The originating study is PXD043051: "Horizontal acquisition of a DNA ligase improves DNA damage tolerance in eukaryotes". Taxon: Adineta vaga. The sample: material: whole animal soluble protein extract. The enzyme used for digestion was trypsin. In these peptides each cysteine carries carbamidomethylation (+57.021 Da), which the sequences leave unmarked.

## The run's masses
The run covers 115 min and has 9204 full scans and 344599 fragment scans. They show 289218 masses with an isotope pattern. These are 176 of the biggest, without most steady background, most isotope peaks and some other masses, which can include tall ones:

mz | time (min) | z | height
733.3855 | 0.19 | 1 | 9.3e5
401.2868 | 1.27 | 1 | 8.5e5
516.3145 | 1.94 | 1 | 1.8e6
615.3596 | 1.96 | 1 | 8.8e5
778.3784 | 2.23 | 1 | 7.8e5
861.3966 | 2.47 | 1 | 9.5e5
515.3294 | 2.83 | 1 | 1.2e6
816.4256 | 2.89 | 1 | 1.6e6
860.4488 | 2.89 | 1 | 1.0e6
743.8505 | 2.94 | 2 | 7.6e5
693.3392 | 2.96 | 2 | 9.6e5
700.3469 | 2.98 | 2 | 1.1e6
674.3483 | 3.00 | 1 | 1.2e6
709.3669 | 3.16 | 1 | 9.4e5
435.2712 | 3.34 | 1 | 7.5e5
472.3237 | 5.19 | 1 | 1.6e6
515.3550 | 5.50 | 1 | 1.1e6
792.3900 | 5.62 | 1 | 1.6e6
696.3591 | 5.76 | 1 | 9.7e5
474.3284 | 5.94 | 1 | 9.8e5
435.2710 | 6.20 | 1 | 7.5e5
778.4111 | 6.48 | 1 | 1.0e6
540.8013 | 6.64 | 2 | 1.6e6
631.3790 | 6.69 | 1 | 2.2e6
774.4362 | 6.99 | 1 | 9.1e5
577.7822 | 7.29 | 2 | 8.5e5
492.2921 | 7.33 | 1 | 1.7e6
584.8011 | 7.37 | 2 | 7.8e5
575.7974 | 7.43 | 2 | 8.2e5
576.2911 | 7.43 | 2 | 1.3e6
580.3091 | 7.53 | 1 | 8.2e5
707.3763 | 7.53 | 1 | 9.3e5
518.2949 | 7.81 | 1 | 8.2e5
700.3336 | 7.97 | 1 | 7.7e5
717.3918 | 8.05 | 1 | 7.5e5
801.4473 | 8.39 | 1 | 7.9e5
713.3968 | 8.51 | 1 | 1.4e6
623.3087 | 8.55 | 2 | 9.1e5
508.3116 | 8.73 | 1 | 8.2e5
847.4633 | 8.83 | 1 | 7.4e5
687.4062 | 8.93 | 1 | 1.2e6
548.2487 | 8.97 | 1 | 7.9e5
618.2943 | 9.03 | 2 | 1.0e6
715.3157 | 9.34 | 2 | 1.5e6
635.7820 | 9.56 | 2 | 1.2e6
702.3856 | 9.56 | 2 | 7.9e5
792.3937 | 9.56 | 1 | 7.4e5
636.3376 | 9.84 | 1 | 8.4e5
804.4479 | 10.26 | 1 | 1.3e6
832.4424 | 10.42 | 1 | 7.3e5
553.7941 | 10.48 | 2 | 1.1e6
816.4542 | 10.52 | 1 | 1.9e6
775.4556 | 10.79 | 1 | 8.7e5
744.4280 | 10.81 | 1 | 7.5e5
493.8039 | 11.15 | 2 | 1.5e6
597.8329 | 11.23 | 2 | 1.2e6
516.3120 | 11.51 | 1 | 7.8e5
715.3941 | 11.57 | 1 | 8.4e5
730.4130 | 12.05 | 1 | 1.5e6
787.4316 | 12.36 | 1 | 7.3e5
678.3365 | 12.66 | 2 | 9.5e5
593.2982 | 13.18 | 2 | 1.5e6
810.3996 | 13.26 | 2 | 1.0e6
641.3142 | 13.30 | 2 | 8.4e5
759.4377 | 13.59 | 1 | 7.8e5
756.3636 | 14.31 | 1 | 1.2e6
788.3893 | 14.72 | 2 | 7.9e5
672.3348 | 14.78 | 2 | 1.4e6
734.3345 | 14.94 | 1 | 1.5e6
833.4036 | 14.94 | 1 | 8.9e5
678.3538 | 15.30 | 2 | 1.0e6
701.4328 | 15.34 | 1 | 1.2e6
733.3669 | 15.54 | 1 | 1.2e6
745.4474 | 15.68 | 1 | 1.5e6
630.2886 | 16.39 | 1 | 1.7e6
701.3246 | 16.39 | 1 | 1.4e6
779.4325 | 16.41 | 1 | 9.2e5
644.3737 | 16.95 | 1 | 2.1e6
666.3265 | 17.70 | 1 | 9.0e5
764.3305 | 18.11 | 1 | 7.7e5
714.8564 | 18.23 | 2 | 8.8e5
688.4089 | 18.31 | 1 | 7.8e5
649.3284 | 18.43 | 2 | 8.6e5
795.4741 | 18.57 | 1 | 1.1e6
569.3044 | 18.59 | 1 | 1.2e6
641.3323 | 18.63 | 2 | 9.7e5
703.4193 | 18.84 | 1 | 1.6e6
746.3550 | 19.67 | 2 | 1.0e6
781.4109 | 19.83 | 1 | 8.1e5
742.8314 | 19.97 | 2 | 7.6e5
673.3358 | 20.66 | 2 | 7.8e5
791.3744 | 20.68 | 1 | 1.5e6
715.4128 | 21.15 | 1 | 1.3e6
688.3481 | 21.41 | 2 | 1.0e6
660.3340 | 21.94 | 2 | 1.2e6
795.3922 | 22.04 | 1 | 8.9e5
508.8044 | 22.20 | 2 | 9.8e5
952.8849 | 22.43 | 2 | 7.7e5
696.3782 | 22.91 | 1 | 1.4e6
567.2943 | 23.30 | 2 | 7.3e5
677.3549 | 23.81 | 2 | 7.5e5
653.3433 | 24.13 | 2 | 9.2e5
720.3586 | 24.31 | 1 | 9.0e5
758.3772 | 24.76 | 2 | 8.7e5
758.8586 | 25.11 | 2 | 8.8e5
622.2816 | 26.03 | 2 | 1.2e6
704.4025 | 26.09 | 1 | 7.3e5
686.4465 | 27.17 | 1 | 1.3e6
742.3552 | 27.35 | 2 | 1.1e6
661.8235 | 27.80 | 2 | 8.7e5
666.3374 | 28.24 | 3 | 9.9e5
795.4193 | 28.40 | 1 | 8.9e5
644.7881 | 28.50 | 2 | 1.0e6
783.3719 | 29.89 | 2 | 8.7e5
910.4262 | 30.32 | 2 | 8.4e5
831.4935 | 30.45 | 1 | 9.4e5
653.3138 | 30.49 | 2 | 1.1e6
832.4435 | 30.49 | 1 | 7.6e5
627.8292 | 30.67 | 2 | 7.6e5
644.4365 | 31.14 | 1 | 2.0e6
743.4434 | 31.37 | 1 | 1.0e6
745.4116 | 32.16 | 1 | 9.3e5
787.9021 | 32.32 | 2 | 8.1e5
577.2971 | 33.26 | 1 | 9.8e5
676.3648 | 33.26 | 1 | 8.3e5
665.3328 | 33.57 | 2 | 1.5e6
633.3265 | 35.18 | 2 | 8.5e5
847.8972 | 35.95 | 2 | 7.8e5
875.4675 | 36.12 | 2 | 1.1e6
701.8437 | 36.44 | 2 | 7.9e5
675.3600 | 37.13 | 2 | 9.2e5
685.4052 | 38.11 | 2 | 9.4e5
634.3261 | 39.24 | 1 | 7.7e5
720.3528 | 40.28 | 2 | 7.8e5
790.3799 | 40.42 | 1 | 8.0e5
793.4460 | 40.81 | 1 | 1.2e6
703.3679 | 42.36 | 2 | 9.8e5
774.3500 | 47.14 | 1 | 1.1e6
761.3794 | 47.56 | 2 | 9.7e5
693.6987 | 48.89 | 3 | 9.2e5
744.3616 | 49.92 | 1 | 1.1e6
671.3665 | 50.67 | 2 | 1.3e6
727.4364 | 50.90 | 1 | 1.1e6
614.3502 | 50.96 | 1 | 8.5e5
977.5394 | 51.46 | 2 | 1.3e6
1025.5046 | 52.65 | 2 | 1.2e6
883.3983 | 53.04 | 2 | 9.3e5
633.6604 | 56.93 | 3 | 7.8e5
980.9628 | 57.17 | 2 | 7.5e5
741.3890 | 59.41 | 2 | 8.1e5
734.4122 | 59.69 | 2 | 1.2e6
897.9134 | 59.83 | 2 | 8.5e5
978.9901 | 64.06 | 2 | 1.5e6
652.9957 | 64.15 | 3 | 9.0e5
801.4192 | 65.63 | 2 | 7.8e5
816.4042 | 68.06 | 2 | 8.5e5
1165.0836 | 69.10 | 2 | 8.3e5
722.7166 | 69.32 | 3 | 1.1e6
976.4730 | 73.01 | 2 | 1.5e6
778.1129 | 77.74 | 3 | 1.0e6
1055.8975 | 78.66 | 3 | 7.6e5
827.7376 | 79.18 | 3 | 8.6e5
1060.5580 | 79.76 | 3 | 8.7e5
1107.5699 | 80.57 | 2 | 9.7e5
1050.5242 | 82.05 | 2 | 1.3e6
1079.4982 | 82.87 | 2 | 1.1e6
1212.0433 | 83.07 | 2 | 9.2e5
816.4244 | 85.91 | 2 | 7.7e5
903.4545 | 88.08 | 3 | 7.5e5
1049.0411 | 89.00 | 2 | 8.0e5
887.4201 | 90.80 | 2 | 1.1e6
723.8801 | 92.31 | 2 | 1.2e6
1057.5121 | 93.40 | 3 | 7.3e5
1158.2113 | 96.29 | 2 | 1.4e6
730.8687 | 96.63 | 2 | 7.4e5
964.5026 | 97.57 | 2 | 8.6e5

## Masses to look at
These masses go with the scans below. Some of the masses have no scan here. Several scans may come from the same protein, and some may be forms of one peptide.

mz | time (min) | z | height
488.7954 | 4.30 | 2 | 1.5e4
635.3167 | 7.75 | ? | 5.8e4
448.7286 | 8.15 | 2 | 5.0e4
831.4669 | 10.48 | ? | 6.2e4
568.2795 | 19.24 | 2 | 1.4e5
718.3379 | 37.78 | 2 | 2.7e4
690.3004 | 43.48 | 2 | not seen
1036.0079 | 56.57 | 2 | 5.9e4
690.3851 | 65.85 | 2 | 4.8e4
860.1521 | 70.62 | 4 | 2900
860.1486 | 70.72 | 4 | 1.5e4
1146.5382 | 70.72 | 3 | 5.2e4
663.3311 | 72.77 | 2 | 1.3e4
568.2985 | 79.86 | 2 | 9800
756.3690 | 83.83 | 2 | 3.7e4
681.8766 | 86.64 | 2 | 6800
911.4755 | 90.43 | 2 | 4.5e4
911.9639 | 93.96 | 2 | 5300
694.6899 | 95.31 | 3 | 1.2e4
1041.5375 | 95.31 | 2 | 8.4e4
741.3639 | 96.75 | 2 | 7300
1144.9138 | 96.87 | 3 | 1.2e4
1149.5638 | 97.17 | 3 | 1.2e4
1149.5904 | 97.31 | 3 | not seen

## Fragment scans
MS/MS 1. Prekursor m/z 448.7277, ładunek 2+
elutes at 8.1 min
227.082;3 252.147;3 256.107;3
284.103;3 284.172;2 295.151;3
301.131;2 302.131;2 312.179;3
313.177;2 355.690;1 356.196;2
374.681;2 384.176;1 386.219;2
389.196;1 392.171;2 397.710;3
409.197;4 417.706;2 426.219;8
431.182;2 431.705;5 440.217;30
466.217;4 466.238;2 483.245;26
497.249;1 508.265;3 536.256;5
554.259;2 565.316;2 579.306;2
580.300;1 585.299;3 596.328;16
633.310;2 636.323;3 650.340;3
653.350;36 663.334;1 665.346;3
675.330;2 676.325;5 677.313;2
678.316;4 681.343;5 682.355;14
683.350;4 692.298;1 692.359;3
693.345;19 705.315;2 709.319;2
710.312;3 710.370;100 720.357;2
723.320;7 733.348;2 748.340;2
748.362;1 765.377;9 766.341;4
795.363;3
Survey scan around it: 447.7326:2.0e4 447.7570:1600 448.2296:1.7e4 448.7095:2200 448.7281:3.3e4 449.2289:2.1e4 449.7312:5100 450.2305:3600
Assigned peaks: 312.179 y2+ +HR, 426.219 y3+ +N, 483.245 y4+ +G, 596.328 y5+ +L, 653.350 y6+ +G, 710.370 y7+ +G, 355.690 y7++, 301.131 b3+ +WGG, 295.151 y2-NH3+, 409.197 y3-NH3+, 466.217 y4-NH3+, 579.306 y5-NH3+, 636.323 y6-NH3+, 693.345 y7-NH3+, 705.315 b7-NH3+, 440.217 parent-NH3++
Top hit: WGGLGNHR (0.99)
Source protein: P-type domain-containing protein (EDS130_LOCUS18546, A0A814M186, Adineta ricciae)

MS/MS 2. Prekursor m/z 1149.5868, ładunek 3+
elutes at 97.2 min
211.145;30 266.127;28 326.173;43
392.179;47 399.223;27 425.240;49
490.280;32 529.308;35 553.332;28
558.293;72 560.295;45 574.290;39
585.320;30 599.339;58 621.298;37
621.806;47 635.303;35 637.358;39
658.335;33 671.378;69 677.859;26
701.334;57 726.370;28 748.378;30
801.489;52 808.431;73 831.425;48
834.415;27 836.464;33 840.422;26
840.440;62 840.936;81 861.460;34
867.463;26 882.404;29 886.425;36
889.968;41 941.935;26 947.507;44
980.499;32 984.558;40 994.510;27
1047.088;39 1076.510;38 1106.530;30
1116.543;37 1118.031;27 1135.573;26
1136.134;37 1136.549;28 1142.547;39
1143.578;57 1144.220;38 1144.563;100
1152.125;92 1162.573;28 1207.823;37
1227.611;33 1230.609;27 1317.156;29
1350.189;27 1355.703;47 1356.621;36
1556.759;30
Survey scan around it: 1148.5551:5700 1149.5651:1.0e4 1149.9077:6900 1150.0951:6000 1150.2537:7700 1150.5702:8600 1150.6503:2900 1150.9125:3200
Assigned peaks: no assignments
Top hit: none found

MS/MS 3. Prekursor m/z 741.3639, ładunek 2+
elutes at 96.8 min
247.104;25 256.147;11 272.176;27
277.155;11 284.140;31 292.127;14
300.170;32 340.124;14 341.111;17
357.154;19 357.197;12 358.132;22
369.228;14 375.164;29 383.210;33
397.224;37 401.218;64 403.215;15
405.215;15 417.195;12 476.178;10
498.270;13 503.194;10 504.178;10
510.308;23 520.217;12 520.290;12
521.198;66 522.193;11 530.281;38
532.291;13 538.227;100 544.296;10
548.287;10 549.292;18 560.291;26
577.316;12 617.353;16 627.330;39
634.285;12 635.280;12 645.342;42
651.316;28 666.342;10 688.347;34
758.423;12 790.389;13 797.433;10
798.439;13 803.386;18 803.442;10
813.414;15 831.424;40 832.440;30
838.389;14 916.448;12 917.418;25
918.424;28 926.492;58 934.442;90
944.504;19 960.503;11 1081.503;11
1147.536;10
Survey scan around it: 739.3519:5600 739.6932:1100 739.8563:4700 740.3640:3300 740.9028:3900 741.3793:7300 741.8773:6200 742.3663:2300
Assigned peaks: 247.104 y2+ +NN, 375.164 y3+ +Q, 538.227 y4+ +Y, 651.316 y5+ +I, 934.442 y7+ +PW, 1081.503 y8+ +F, 300.170 b2+ +LW, 401.218 b3+ +T, 548.287 b4+ +F, 645.342 b5+ +P, 831.424 b6+ +W, 944.504 b7+ +I, 357.154 y3-H2O+, 358.132 y3-NH3+, 520.217 y4-H2O+, 521.198 y4-NH3+, 634.285 y5-NH3+, 917.418 y7-NH3+, 383.210 b3-H2O+, 530.281 b4-H2O+, 627.330 b5-H2O+, 813.414 b6-H2O+, 926.492 b7-H2O+, 272.176 a2+, 520.290 a4+, 277.155 internal-IY, 284.140 internal-PW, 397.224 internal-PWI, 405.215 internal-IYQ, 544.296 internal-FPWI, 560.291 internal-PWIY, 688.347 internal-PWIYQ, 918.424 y7-NH3+ iso1
Top hit: LWTFPWIYQNN (0.99)
Source protein: P-type domain-containing protein (EDS130_LOCUS18546, A0A814M186, Adineta ricciae)

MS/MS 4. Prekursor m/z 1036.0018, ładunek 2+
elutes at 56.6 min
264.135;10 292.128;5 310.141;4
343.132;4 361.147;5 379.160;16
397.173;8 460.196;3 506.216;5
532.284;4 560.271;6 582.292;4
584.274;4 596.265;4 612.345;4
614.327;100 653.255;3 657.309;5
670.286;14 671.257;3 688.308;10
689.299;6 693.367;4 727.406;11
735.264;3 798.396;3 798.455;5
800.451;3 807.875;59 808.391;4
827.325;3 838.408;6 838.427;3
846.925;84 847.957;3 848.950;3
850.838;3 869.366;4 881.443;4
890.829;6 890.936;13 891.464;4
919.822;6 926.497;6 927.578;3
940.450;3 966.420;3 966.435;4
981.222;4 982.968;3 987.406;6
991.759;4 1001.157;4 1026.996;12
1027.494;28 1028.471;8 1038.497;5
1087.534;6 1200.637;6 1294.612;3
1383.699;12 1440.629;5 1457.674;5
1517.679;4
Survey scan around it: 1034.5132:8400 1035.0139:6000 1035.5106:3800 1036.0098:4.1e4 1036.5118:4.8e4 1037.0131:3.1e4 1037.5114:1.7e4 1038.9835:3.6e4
Assigned peaks: no assignments
Top hit: unknown

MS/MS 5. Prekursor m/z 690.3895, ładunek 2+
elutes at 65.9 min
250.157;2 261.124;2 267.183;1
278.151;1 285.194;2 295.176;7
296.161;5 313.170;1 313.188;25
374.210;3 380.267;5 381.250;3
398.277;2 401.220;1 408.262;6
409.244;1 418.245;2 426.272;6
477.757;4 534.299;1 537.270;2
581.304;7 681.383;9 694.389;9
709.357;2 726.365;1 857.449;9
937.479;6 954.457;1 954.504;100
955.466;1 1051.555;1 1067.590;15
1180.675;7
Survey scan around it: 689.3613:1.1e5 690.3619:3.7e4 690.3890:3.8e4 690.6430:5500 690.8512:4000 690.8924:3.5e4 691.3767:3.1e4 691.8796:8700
Assigned peaks: 418.245 y4+, 581.304 y5+ +Y, 694.389 y6+ +L, 857.449 y7+ +Y, 954.504 y8+ +P, 477.757 y8++, 1067.590 y9+ +I, 534.299 y9++, 1180.675 y10+ +L, 313.188 b3+ +QAL, 426.272 b4+ +I, 401.220 y4-NH3+, 937.479 y8-NH3+, 295.176 b3-H2O+, 296.161 b3-NH3+, 408.262 b4-H2O+, 409.244 b4-NH3+, 285.194 a3+, 398.277 a4+, 681.383 parent-H2O++, 261.124 internal-PY, 374.210 internal-IPY, 537.270 internal-PYLY, 709.357 internal-PYLYTA
Top hit: QALIPYLYTAAR (0.99)
Source protein: P-type domain-containing protein (EDS130_LOCUS18546, A0A814M186, Adineta ricciae)

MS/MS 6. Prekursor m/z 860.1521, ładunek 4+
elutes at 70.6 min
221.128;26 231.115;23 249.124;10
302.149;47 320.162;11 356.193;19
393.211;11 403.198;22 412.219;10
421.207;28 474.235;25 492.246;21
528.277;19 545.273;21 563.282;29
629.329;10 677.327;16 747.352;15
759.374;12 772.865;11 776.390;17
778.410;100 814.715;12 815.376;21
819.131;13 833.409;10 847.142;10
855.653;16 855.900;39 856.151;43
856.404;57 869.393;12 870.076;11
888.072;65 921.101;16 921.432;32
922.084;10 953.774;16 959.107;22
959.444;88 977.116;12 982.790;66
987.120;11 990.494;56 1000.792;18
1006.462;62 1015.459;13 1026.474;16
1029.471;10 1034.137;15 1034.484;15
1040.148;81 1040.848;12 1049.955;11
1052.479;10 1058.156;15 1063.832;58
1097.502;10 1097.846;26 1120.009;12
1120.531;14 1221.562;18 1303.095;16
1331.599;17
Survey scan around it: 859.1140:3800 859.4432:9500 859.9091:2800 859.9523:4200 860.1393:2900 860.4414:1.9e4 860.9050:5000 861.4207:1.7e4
Assigned peaks: 778.410 y6+, 990.494 y8+ +PD, 1026.474 y18++, 1221.562 y21++ +GFW, 814.715 y21+++, 1303.095 y22++ +Y, 1331.599 y23++ +G, 888.072 y23+++, 921.101 y24+++ +V, 959.107 y25+++ +N, 982.790 y26+++ +A, 1006.462 y27+++ +A, 1040.148 y28+++ +T, 1063.832 y29+++ +A, 1097.502 y30+++ +T, 249.124 b2+ +FT, 320.162 b3+ +A, 421.207 b4+ +T, 492.246 b5+ +A, 563.282 b6+ +A, 677.327 b7+ +N, 776.390 b8+ +V, 833.409 b9+ +G, 231.115 b2-H2O+, 302.149 b3-H2O+, 403.198 b4-H2O+, 474.235 b5-H2O+, 545.273 b6-H2O+, 759.374 b8-NH3+, 221.128 a2+, 393.211 a4+, 855.653 parent-H2O++++, 855.900 parent-NH3++++, 356.193 internal-AANV, 856.151 parent-NH3++++ iso1, 856.404 parent-NH3++++ iso2, 921.432 y24+++ iso1, 1097.846 y30+++ iso1
Top hit: FTATAANVGYGFWSHDLGGHTQEPDPELYTR (0.90)
Source protein: P-type domain-containing protein (EDS130_LOCUS18546, A0A814M186, Adineta ricciae)

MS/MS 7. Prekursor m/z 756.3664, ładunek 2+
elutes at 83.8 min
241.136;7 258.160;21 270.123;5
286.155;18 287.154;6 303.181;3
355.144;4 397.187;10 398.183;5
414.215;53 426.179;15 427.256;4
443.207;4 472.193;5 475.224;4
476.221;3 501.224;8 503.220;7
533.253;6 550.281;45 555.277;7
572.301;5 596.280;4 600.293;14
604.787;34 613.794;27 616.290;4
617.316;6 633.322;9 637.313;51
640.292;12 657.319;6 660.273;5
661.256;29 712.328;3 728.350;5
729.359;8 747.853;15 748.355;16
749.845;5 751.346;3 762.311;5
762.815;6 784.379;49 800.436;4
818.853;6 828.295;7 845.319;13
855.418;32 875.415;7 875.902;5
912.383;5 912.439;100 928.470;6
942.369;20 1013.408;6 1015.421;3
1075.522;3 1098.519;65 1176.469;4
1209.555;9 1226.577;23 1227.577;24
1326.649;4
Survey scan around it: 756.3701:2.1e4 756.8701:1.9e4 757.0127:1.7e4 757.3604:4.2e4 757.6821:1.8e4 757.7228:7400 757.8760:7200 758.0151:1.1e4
Assigned peaks: 550.281 y4+, 637.313 y5+ +S, 784.379 y6+ +F, 855.418 y7+ +A, 912.439 y8+ +G, 1098.519 y9+ +W, 1226.577 y10+ +Q, 613.794 y10++, 286.155 b2+ +WV, 414.215 b3+ +Q, 600.293 b4+ +W, 657.319 b5+ +G, 728.350 b6+ +A, 875.415 b7+ +F, 533.253 y4-NH3+, 1209.555 y10-NH3+, 604.787 y10-H2O++, 397.187 b3-NH3+, 640.292 b5-NH3+, 258.160 a2+, 572.301 a4+, 747.853 parent-NH3++, 443.207 internal-QWGA, 748.355 parent-NH3++ iso1, 1227.577 y10+ iso1
Top hit: WVQWGAFSPMFR (0.99)
Source protein: P-type domain-containing protein (EDS130_LOCUS18546, A0A814M186, Adineta ricciae)

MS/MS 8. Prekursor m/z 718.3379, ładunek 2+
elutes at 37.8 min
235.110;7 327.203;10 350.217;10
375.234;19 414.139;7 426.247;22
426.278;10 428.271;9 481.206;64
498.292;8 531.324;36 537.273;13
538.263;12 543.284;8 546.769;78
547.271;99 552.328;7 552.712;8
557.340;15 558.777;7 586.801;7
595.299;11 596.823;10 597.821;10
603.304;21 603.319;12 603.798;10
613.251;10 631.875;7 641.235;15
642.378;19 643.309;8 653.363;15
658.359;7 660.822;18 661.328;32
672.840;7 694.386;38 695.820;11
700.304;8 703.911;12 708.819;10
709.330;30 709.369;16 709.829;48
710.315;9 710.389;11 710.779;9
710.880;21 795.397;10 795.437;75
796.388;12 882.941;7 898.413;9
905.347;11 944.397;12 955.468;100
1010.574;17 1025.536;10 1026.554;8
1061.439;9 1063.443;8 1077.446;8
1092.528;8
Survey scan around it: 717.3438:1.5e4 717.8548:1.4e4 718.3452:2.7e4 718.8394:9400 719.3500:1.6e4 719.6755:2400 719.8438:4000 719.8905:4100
Assigned peaks: 375.234 y3+ +ISR, 531.324 y5+ +GV, 694.386 y6+ +Y, 795.437 y7+ +T, 955.468 y8+ +C, 1092.528 y9+ +H, 546.769 y9++, 603.304 y10++ +L, 660.822 y11++ +D, 481.206 b4+, 641.235 b5+ +C, 905.347 b7+ +TY, 1061.439 b9+ +GV, 709.330 parent-H2O++, 709.829 parent-NH3++, 547.271 y9++ iso1
Top hit: S(fo)DLHCTYGVISR (0.75); (fo)-SDLHCTYGVISR (0.15)
The site of the modification is ambiguous.
Source protein: P-type domain-containing protein (EDS130_LOCUS18546, A0A814M186, Adineta ricciae)

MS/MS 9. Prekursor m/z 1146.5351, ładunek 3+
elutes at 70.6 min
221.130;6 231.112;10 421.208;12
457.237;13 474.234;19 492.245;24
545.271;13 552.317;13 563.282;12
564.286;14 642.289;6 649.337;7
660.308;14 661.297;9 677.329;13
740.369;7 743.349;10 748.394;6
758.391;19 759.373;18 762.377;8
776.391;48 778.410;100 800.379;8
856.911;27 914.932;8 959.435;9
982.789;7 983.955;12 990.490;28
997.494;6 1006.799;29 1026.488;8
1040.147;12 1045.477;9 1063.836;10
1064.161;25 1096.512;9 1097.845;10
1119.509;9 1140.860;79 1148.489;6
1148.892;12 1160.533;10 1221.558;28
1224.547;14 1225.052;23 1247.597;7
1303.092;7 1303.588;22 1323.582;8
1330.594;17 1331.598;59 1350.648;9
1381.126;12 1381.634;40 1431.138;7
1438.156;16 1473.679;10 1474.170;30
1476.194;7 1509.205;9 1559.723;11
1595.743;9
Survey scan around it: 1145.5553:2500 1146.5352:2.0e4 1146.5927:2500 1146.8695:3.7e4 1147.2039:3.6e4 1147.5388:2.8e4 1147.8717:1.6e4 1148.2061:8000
Same neutral mass as scan 6, in a different charge state and at about the same time. Recurring here: scan 6's b8+, y6+, y8+, y18++, y21++, y22++, y23++ and y28+++.
Assigned peaks: 552.317 y4+, 778.410 y6+ +PE, 990.490 y8+ +PD, 1119.509 y9+ +E, 1247.597 y10+ +Q, 743.349 y12++ +HT, 800.379 y14++ +GG, 856.911 y15++ +L, 1026.488 y18++ +SHD, 1221.558 y21++ +GFW, 1303.092 y22++ +Y, 1331.598 y23++ +G, 1381.126 y24++ +V, 1438.156 y25++ +N, 1509.205 y27++ +AA, 1559.723 y28++ +T, 1040.147 y28+++, 421.208 b4+, 492.245 b5+ +A, 563.282 b6+ +A, 677.329 b7+ +N, 776.391 b8+ +V, 1473.679 b14+, 1045.477 b20++, 1224.547 b23++ +TQE, 1330.594 b25++ +PD, 231.112 b2-H2O+, 474.234 b5-H2O+, 545.271 b6-H2O+, 660.308 b7-NH3+, 758.391 b8-H2O+, 759.373 b8-NH3+, 221.130 a2+, 748.394 a8+, 1140.860 parent-NH3+++, 1225.052 b23++ iso1
Top hit: FTATAANVGYGFWSHDLGGHTQEPDPELYTR (0.99)
Source protein: P-type domain-containing protein (EDS130_LOCUS18546, A0A814M186, Adineta ricciae)

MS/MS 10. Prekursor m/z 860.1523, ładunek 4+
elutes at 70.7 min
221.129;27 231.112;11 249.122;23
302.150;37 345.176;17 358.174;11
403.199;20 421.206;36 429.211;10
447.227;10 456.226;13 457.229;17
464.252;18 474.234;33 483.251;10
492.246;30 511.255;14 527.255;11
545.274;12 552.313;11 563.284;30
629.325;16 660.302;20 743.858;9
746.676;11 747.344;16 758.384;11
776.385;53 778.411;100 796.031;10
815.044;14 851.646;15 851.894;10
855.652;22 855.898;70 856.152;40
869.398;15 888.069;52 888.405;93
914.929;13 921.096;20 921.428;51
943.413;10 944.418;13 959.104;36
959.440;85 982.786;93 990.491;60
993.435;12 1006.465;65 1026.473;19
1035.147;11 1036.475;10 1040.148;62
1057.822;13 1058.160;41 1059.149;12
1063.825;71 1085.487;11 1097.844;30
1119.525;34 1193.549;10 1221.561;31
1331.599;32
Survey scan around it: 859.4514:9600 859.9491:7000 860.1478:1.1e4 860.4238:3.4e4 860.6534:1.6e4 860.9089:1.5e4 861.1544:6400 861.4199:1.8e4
The same precursor as scan 6 and at about the same time. Recurring here: scan 6's y23++, y23+++, y24+++, y25+++, y26+++, y27+++, y28+++ and y29+++.
Assigned peaks: 552.313 y4+, 778.411 y6+ +PE, 447.227 y7++ +D, 990.491 y8+ +P, 1119.525 y9+ +E, 1026.473 y18++, 746.676 y19+++ +W, 1221.561 y21++ +GF, 1331.599 y23++ +GY, 888.069 y23+++, 921.096 y24+++ +V, 959.104 y25+++ +N, 982.786 y26+++ +A, 1006.465 y27+++ +A, 1040.148 y28+++ +T, 1063.825 y29+++ +A, 249.122 b2+ +FT, 421.206 b4+ +AT, 492.246 b5+ +A, 563.284 b6+ +A, 776.385 b8+ +NV, 231.112 b2-H2O+, 302.150 b3-H2O+, 403.199 b4-H2O+, 474.234 b5-H2O+, 545.274 b6-H2O+, 660.302 b7-NH3+, 758.384 b8-H2O+, 1036.475 b11-NH3+, 221.129 a2+, 464.252 a5+, 855.652 parent-H2O++++, 855.898 parent-NH3++++, 345.176 internal-TATA, 358.174 internal-TAAN, 856.152 parent-NH3++++ iso1, 888.405 y23+++ iso1, 921.428 y24+++ iso1, 959.440 y25+++ iso1
Top hit: FTATAANVGYGFWSHDLGGHTQEPDPELYTR (0.99)
Source protein: P-type domain-containing protein (EDS130_LOCUS18546, A0A814M186, Adineta ricciae)

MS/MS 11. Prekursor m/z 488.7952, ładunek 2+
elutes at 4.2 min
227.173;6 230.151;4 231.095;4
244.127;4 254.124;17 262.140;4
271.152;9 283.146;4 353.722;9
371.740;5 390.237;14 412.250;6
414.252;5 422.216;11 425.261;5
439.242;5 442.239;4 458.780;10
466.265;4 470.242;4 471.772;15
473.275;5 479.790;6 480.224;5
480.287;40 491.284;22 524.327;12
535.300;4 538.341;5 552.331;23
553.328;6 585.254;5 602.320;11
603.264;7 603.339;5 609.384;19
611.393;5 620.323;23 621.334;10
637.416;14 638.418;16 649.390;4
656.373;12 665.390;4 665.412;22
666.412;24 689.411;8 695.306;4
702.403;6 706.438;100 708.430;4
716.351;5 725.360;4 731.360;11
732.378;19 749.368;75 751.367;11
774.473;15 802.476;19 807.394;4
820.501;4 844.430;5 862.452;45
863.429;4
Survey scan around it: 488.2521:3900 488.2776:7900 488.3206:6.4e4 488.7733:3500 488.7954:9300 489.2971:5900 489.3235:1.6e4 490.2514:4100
Assigned peaks: 425.261 y3+ +LHR, 609.384 y5+ +AL, 706.438 y6+ +P, 353.722 y6++, 271.152 b2+ +NR, 439.242 b4+ +PA, 552.331 b5+ +L, 665.412 b6+ +L, 802.476 b7+ +H, 689.411 y6-NH3+, 254.124 b2-NH3+, 422.216 b4-NH3+, 535.300 b5-NH3+, 637.416 a6+, 774.473 a7+, 479.790 parent-H2O++, 480.287 parent-NH3++
Top hit: NRPALLHR (0.99)
Source protein: P-type domain-containing protein (EDS130_LOCUS18546, A0A814M186, Adineta ricciae)

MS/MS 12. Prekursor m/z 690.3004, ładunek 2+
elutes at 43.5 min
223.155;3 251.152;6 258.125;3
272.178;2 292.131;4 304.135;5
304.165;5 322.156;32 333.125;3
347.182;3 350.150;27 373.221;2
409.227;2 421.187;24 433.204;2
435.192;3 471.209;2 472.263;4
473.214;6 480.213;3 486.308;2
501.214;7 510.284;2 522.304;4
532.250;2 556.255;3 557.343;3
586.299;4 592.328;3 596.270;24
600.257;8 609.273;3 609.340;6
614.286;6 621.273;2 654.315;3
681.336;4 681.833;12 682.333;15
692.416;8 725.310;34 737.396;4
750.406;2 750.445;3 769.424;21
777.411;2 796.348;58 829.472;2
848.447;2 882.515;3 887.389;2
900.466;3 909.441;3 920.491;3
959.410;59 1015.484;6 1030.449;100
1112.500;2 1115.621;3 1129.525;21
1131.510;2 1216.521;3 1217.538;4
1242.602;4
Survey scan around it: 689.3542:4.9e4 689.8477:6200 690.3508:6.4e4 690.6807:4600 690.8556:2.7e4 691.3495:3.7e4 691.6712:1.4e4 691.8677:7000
Assigned peaks: 304.165 y2+ +ER, 433.204 y3+ +E, 596.270 y4+ +Y, 725.310 y5+ +E, 796.348 y6+ +A, 959.410 y7+ +Y, 480.213 y7++, 1030.449 y8+ +A, 1216.521 y9+ +W, 350.150 b2+ +YW, 421.187 b3+ +A, 600.257 y9-NH3++, 322.156 a2+, 258.125 internal-WA
Top hit: YWAYAEYEER (0.99)
Source protein: P-type domain-containing protein (EDS130_LOCUS18546, A0A814M186, Adineta ricciae)

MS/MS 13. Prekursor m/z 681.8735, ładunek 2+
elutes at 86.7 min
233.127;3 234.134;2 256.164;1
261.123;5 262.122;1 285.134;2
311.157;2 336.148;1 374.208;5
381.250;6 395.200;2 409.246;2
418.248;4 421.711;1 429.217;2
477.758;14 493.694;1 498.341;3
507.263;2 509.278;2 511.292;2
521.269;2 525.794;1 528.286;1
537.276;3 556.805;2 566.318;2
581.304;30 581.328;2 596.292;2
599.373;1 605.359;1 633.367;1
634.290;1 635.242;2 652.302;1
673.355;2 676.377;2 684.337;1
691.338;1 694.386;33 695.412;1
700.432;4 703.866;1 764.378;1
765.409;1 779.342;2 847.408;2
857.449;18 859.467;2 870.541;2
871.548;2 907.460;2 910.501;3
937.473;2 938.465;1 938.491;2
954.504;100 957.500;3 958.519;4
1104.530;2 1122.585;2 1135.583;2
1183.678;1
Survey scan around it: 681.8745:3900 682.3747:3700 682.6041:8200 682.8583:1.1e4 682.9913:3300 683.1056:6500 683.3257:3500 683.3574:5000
Relative to scan 5, the neutral mass is about 17.03 Da lighter. Recurring here: scan 5's y5+, y6+, y7+, y8+ and y8++. Moved by the same mass: scan 5's b4+ to 409.246.
Assigned peaks: 581.304 y5+, 694.386 y6+ +L, 857.449 y7+ +Y, 954.504 y8+ +P, 477.758 y8++, 409.246 b4+, 676.377 y6-H2O+, 937.473 y8-NH3+, 765.409 b7-NH3+, 381.250 a4+, 673.355 parent-NH3++, 233.127 internal-PY-CO, 261.123 internal-PY, 374.208 internal-IPY
Top hit: (pyro)-QALIPYLYTAAR (0.90)
Source protein: P-type domain-containing protein (EDS130_LOCUS18546, A0A814M186, Adineta ricciae)

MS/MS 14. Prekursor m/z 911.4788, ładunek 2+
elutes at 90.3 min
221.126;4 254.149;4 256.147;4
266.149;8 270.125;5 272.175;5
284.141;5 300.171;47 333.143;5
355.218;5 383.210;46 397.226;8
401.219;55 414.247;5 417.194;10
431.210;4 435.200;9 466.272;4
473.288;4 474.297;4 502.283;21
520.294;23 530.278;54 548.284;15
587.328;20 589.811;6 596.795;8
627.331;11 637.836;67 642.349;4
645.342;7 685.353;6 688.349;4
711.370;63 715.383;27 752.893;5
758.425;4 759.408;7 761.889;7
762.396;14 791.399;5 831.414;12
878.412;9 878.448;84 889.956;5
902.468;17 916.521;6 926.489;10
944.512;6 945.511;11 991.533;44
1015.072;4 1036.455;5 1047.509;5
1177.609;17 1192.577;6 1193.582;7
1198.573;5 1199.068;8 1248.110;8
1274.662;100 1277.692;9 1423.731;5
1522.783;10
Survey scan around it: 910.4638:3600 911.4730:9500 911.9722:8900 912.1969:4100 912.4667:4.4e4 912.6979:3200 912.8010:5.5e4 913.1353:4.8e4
Against scan 3, the neutral mass is about 340.23 Da heavier. Recurring here: that scan's b2+, b3+, b4+, b5+, b6+ and b7+. Shifted by that mass: that scan's y2+ to 587.328 (y5+ here), y3+ to 715.383 (y6+ here), y4+ to 878.448 (y7+ here), y5+ to 991.533 (y8+ here), y7+ to 1274.662 (y10+ here).
Assigned peaks: 473.288 y4+, 587.328 y5+ +N, 715.383 y6+ +Q, 878.448 y7+ +Y, 991.533 y8+ +I, 1177.609 y9+ +W, 1274.662 y10+ +P, 637.836 y10++, 711.370 y11++ +F, 1522.783 y12+ +T, 761.889 y12++, 300.171 b2+ +LW, 401.219 b3+ +T, 548.284 b4+ +F, 645.342 b5+ +P, 831.414 b6+ +W, 944.512 b7+ +I, 431.210 y7-NH3++, 752.893 y12-H2O++, 383.210 b3-H2O+, 530.278 b4-H2O+, 627.331 b5-H2O+, 926.489 b7-H2O+, 272.175 a2+, 520.294 a4+, 902.468 parent-H2O++, 256.147 internal-PW-CO, 284.141 internal-PW, 397.226 internal-PWI, 417.194 internal-WTF-H2O, 435.200 internal-WTF, 688.349 internal-PWIYQ
Top hit: LWTFPWIYQNNLAR (0.99)
Source protein: P-type domain-containing protein (EDS130_LOCUS18546, A0A814M186, Adineta ricciae)

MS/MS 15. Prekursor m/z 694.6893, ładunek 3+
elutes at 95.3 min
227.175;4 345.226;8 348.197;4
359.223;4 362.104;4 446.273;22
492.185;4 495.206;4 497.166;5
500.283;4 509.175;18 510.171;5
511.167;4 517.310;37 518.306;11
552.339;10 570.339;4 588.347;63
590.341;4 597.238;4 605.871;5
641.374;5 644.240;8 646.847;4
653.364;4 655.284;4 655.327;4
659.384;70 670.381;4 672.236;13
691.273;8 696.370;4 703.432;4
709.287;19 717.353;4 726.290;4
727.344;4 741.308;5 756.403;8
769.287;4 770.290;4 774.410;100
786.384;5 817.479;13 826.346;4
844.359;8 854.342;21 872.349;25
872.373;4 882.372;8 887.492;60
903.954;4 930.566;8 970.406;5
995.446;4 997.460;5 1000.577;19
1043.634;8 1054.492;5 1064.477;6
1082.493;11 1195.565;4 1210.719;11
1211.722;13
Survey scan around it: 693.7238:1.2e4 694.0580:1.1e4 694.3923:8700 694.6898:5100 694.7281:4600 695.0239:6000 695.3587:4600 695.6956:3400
Assigned peaks: 345.226 y3+ +GLR, 446.273 y4+ +T, 517.310 y5+ +A, 588.347 y6+ +A, 659.384 y7+ +A, 774.410 y8+ +D, 887.492 y9+ +L, 1000.577 y10+ +L, 1210.719 y12+ +PL, 605.871 y12++, 348.197 b3+ +TVF, 709.287 b6+ +MDD, 872.349 b7+ +Y, 1082.493 b9+ +PL, 1195.565 b10+ +L, 500.283 y5-NH3+, 570.339 y6-H2O+, 641.374 y7-H2O+, 756.403 y8-H2O+, 691.273 b6-H2O+, 854.342 b7-H2O+, 1064.477 b9-H2O+, 844.359 a7+, 1054.492 a9+, 227.175 internal-LL, 362.104 internal-MDD, 509.175 internal-FMDD, 552.339 internal-PLLLD, 1211.722 y12+ iso1
Top hit: TVFMDDYPLLLDAAATGLR (0.99)
Source protein: P-type domain-containing protein (EDS130_LOCUS18546, A0A814M186, Adineta ricciae)

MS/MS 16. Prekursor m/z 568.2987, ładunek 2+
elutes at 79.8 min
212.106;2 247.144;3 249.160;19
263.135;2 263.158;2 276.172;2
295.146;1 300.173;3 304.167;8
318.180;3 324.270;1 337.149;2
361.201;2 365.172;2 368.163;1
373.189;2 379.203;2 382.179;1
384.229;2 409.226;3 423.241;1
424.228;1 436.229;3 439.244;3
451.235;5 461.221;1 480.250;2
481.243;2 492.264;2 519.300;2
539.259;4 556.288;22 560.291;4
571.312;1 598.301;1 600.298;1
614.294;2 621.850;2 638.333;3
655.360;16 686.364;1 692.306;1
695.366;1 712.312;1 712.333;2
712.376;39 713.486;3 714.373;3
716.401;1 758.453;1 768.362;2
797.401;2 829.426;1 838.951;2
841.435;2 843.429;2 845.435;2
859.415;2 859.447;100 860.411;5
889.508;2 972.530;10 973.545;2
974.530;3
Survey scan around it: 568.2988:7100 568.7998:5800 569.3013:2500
Assigned peaks: 409.226 y3+ +FSR, 556.288 y4+ +F, 655.360 y5+ +V, 712.376 y6+ +G, 859.447 y7+ +F, 972.530 y8+ +I, 424.228 b3+ +YIF, 481.243 b4+ +G, 539.259 y4-NH3+, 638.333 y5-NH3+, 841.435 y7-H2O+, 249.160 a2+, 247.144 internal-VF, 295.146 internal-FF, 304.167 internal-FGV, 318.180 internal-IFG, 382.179 internal-FFS, 451.235 internal-FGVF
Top hit: YIFGVFFSR (0.99)
Source protein: P-type domain-containing protein (EDS130_LOCUS18546, A0A814M186, Adineta ricciae)

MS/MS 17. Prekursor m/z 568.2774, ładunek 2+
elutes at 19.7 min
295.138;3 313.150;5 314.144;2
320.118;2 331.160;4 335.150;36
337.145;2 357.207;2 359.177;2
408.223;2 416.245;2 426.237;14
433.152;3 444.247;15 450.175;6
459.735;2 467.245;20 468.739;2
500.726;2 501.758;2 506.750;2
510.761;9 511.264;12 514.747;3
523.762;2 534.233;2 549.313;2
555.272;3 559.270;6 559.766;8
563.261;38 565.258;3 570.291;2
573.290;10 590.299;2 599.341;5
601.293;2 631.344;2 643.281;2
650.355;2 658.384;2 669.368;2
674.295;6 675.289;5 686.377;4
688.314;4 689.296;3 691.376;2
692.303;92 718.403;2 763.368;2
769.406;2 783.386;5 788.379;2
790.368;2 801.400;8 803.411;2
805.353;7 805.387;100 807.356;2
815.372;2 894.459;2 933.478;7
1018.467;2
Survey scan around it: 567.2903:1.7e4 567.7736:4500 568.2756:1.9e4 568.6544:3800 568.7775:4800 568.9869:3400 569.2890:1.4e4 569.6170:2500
Assigned peaks: 335.150 y2+ +CR, 450.175 y3+ +D, 563.261 y4+ +L, 692.303 y5+ +E, 805.387 y6+ +L, 933.478 y7+ +K, 467.245 y7++, 510.761 y8++ +S, 331.160 b3+ +DSK, 444.247 b4+ +L, 573.290 b5+ +E, 686.377 b6+ +L, 801.400 b7+ +D, 433.152 y3-NH3+, 674.295 y5-H2O+, 501.758 y8-H2O++, 313.150 b3-H2O+, 426.237 b4-H2O+, 555.272 b5-H2O+, 783.386 b7-H2O+, 559.270 parent-H2O++, 559.766 parent-NH3++
Top hit: DSKLELDCR (0.99)
Source protein: P-type domain-containing protein (EDS130_LOCUS18546, A0A814M186, Adineta ricciae)

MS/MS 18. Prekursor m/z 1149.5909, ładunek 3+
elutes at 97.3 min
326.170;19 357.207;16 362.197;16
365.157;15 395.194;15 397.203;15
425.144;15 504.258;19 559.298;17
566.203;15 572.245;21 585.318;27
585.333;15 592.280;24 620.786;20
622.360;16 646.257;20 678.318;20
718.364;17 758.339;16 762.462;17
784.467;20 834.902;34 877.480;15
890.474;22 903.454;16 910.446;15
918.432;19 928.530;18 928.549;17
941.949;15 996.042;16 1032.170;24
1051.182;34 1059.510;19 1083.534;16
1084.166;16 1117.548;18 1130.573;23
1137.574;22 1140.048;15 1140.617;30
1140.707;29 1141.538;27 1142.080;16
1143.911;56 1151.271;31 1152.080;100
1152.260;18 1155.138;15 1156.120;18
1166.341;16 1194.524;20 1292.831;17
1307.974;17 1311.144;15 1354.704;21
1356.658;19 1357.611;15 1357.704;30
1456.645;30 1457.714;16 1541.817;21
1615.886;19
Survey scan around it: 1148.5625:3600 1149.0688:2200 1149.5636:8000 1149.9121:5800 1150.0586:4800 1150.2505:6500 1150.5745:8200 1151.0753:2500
Assigned peaks: no assignments
Top hit: none found

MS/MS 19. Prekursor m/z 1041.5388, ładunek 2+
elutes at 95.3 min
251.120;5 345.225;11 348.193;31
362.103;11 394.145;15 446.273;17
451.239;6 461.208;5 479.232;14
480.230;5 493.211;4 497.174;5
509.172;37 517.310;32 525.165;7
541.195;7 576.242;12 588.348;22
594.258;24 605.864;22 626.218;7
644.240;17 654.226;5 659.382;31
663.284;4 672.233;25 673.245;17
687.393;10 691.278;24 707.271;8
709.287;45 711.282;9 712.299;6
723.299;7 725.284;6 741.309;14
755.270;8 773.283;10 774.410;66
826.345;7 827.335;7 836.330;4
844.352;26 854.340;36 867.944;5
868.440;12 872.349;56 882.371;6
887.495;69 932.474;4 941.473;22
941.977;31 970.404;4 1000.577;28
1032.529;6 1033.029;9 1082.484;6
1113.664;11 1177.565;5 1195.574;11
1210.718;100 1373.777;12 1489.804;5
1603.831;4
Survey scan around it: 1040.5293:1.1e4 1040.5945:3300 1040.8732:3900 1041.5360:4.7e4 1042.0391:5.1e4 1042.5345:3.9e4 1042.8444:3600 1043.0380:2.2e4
Same neutral mass as scan 15, in a different charge state and at about the same time. Shared peaks include that scan's y5+, y6+, y7+, y8+, y9+, y10+, y12+ and y12++.
Assigned peaks: 345.225 y3+ +GLR, 446.273 y4+ +T, 517.310 y5+ +A, 588.348 y6+ +A, 659.382 y7+ +A, 774.410 y8+ +D, 887.495 y9+ +L, 1000.577 y10+ +L, 1113.664 y11+ +L, 1210.718 y12+ +P, 605.864 y12++, 1373.777 y13+ +Y, 687.393 y13++, 1603.831 y15+ +DD, 867.944 y16++ +M, 941.473 y17++ +F, 348.193 b3+ +TVF, 479.232 b4+ +M, 594.258 b5+ +D, 709.287 b6+ +D, 872.349 b7+ +Y, 1082.484 b9+ +PL, 1195.574 b10+ +L, 932.474 y17-H2O++, 576.242 b5-H2O+, 691.278 b6-H2O+, 854.340 b7-H2O+, 1177.565 b10-H2O+, 451.239 a4+, 844.352 a7+, 1032.529 parent-H2O++, 1033.029 parent-NH3++, 362.103 internal-MDD, 394.145 internal-FMD, 493.211 internal-VFMD, 509.172 internal-FMDD, 525.165 internal-MDDY, 941.977 y17++ iso1
Top hit: TVFMDDYPLLLDAAATGLR (0.99)
Source protein: P-type domain-containing protein (EDS130_LOCUS18546, A0A814M186, Adineta ricciae)

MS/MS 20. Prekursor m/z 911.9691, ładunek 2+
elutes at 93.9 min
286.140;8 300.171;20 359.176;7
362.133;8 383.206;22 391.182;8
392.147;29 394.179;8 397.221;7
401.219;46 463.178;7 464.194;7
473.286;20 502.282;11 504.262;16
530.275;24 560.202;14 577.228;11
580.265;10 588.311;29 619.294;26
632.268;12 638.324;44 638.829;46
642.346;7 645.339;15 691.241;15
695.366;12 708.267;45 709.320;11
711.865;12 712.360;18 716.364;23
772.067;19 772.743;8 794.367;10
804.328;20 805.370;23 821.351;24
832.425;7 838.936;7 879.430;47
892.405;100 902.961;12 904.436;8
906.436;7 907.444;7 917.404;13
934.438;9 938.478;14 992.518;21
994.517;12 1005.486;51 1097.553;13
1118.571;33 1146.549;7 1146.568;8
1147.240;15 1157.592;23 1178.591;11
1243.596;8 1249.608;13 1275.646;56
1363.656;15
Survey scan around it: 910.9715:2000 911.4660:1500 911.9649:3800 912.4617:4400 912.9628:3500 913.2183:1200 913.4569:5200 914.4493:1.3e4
Compared with scan 14, this peptide measures about 0.98 Da heavier. Shared peaks include scan 14's b2+, b3+, b5+ and y4+. Moved by the same mass: that scan's y5+ to 588.311, y6+ to 716.364, y7+ to 879.430, y8+ to 992.518, y9+ to 1178.591.
Assigned peaks: 473.286 y4+, 588.311 y5+ +N(deam), 716.364 y6+ +Q, 879.430 y7+ +Y, 992.518 y8+ +I, 1178.591 y9+ +W, 1275.646 y10+ +P, 638.324 y10++, 711.865 y11++ +F, 300.171 b2+ +LW, 401.219 b3+ +T, 645.339 b5+ +FP, 383.206 b3-H2O+, 530.275 b4-H2O+, 902.961 parent-H2O++, 397.221 internal-PWI, 638.829 y10++ iso1
Top hit: LWTFPWIYQN(deam)NLAR (0.95)
Source protein: P-type domain-containing protein (EDS130_LOCUS18546, A0A814M186, Adineta ricciae)

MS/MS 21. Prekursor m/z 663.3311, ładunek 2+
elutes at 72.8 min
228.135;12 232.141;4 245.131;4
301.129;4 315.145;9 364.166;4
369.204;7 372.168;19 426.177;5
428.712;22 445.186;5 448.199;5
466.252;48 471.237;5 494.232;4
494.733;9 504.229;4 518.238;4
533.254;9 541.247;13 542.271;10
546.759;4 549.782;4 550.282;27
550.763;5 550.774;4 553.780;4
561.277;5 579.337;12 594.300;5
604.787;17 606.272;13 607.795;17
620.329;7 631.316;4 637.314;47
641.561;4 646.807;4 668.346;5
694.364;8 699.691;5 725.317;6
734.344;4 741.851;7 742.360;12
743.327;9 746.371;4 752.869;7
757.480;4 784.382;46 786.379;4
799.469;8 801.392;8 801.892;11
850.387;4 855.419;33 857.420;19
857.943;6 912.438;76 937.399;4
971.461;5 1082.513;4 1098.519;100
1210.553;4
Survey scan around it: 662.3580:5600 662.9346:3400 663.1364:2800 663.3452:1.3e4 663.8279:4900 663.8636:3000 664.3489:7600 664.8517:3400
Against scan 7, this peptide measures about 186.07 Da lighter. Shared peaks include that scan's y4+, y5+, y6+, y7+, y8+ and y9+. Shifted by that mass: that scan's b5+ to 471.237 (b4+ here), b6+ to 542.271 (b5+ here).
Assigned peaks: 550.282 y4+, 637.314 y5+ +S, 784.382 y6+ +F, 855.419 y7+ +A, 912.438 y8+ +G, 1098.519 y9+ +W, 228.135 b2+ +VQ, 471.237 b4+ +WG, 542.271 b5+ +A, 533.254 y4-NH3+, 541.247 y9-NH3++, 604.787 y10-H2O++, 315.145 internal-QW, 372.168 internal-QWG
Top hit: VQWGAFSPMFR (0.99)
Source protein: P-type domain-containing protein (EDS130_LOCUS18546, A0A814M186, Adineta ricciae)

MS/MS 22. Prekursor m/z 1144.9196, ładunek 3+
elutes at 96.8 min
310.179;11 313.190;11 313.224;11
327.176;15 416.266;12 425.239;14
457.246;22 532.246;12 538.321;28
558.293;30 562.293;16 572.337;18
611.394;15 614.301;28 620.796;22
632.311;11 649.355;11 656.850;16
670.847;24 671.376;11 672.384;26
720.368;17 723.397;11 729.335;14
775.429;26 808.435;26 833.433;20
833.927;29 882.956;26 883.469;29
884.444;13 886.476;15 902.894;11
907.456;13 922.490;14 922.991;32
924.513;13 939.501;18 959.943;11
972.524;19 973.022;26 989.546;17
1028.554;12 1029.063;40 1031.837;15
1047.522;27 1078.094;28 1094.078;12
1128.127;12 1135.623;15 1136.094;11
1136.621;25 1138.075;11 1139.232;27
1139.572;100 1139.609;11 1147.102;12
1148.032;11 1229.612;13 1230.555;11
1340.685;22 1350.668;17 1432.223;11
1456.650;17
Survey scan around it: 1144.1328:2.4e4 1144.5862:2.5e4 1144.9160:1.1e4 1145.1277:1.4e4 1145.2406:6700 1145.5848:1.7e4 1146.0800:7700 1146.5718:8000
Assigned peaks: 310.179 y2+ +YK, 457.246 y3+ +F, 558.293 y4+ +T, 671.376 y5+ +I, 808.435 y6+ +H, 620.796 y9++ +MDW, 1456.650 y11+ +TD, 884.444 y14++ +VLV, 989.546 b8+, 1340.685 b11+ +HDV, 670.847 b11++, 833.433 b14++ +PLD, 882.956 b15++ +V, 939.501 b16++ +L, 1139.232 parent-NH3+++, 425.239 internal-DVPL, 538.321 internal-PLDVL, 833.927 b14++ iso1, 1139.572 parent-NH3+++ iso1
Top hit: QIITEYIQHDVPLDVLVTDMDWHITFYK (0.90)
Source protein: P-type domain-containing protein (EDS130_LOCUS18546, A0A814M186, Adineta ricciae)

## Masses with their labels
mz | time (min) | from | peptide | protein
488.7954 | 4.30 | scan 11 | NRPALLHR | P-type domain-containing protein (A0A814M186)
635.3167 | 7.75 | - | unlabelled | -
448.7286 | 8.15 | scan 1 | WGGLGNHR | P-type domain-containing protein (A0A814M186)
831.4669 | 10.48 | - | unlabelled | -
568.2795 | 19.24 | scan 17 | DSKLELDCR | P-type domain-containing protein (A0A814M186)
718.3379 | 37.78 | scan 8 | S(fo)DLHCTYGVISR (site uncertain) | P-type domain-containing protein (A0A814M186)
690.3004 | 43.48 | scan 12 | YWAYAEYEER | P-type domain-containing protein (A0A814M186)
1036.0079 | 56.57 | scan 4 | unlabelled | -
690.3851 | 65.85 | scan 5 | QALIPYLYTAAR | P-type domain-containing protein (A0A814M186)
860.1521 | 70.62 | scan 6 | FTATAANVGYGFWSHDLGGHTQEPDPELYTR | P-type domain-containing protein (A0A814M186)
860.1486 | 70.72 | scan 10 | FTATAANVGYGFWSHDLGGHTQEPDPELYTR | P-type domain-containing protein (A0A814M186)
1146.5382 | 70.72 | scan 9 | FTATAANVGYGFWSHDLGGHTQEPDPELYTR | P-type domain-containing protein (A0A814M186)
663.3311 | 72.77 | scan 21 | VQWGAFSPMFR | P-type domain-containing protein (A0A814M186)
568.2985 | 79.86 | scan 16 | YIFGVFFSR | P-type domain-containing protein (A0A814M186)
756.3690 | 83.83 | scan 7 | WVQWGAFSPMFR | P-type domain-containing protein (A0A814M186)
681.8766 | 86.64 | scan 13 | (pyro)-QALIPYLYTAAR | P-type domain-containing protein (A0A814M186)
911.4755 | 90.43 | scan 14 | LWTFPWIYQNNLAR | P-type domain-containing protein (A0A814M186)
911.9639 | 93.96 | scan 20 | LWTFPWIYQN(deam)NLAR | P-type domain-containing protein (A0A814M186)
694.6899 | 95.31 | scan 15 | TVFMDDYPLLLDAAATGLR | P-type domain-containing protein (A0A814M186)
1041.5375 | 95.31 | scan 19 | TVFMDDYPLLLDAAATGLR | P-type domain-containing protein (A0A814M186)
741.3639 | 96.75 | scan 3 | LWTFPWIYQNN | P-type domain-containing protein (A0A814M186)
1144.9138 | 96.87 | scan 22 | QIITEYIQHDVPLDVLVTDMDWHITFYK | P-type domain-containing protein (A0A814M186)
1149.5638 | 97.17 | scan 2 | unlabelled | -
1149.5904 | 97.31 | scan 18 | unlabelled | -

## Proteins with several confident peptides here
- Scans 1, 3, 5, 6, 7, 8, 9, 10, 11, 12, 13, 14, 15, 16, 17, 19, 20, 21 and 22: 14 peptides of P-type domain-containing protein (EDS130_LOCUS18546, A0A814M186, Adineta ricciae). These scans cover residues 174-182, 187-198, 308-354, 497-512, 534-576, 589-602, 608-619 and 913-931 of its 985 residues.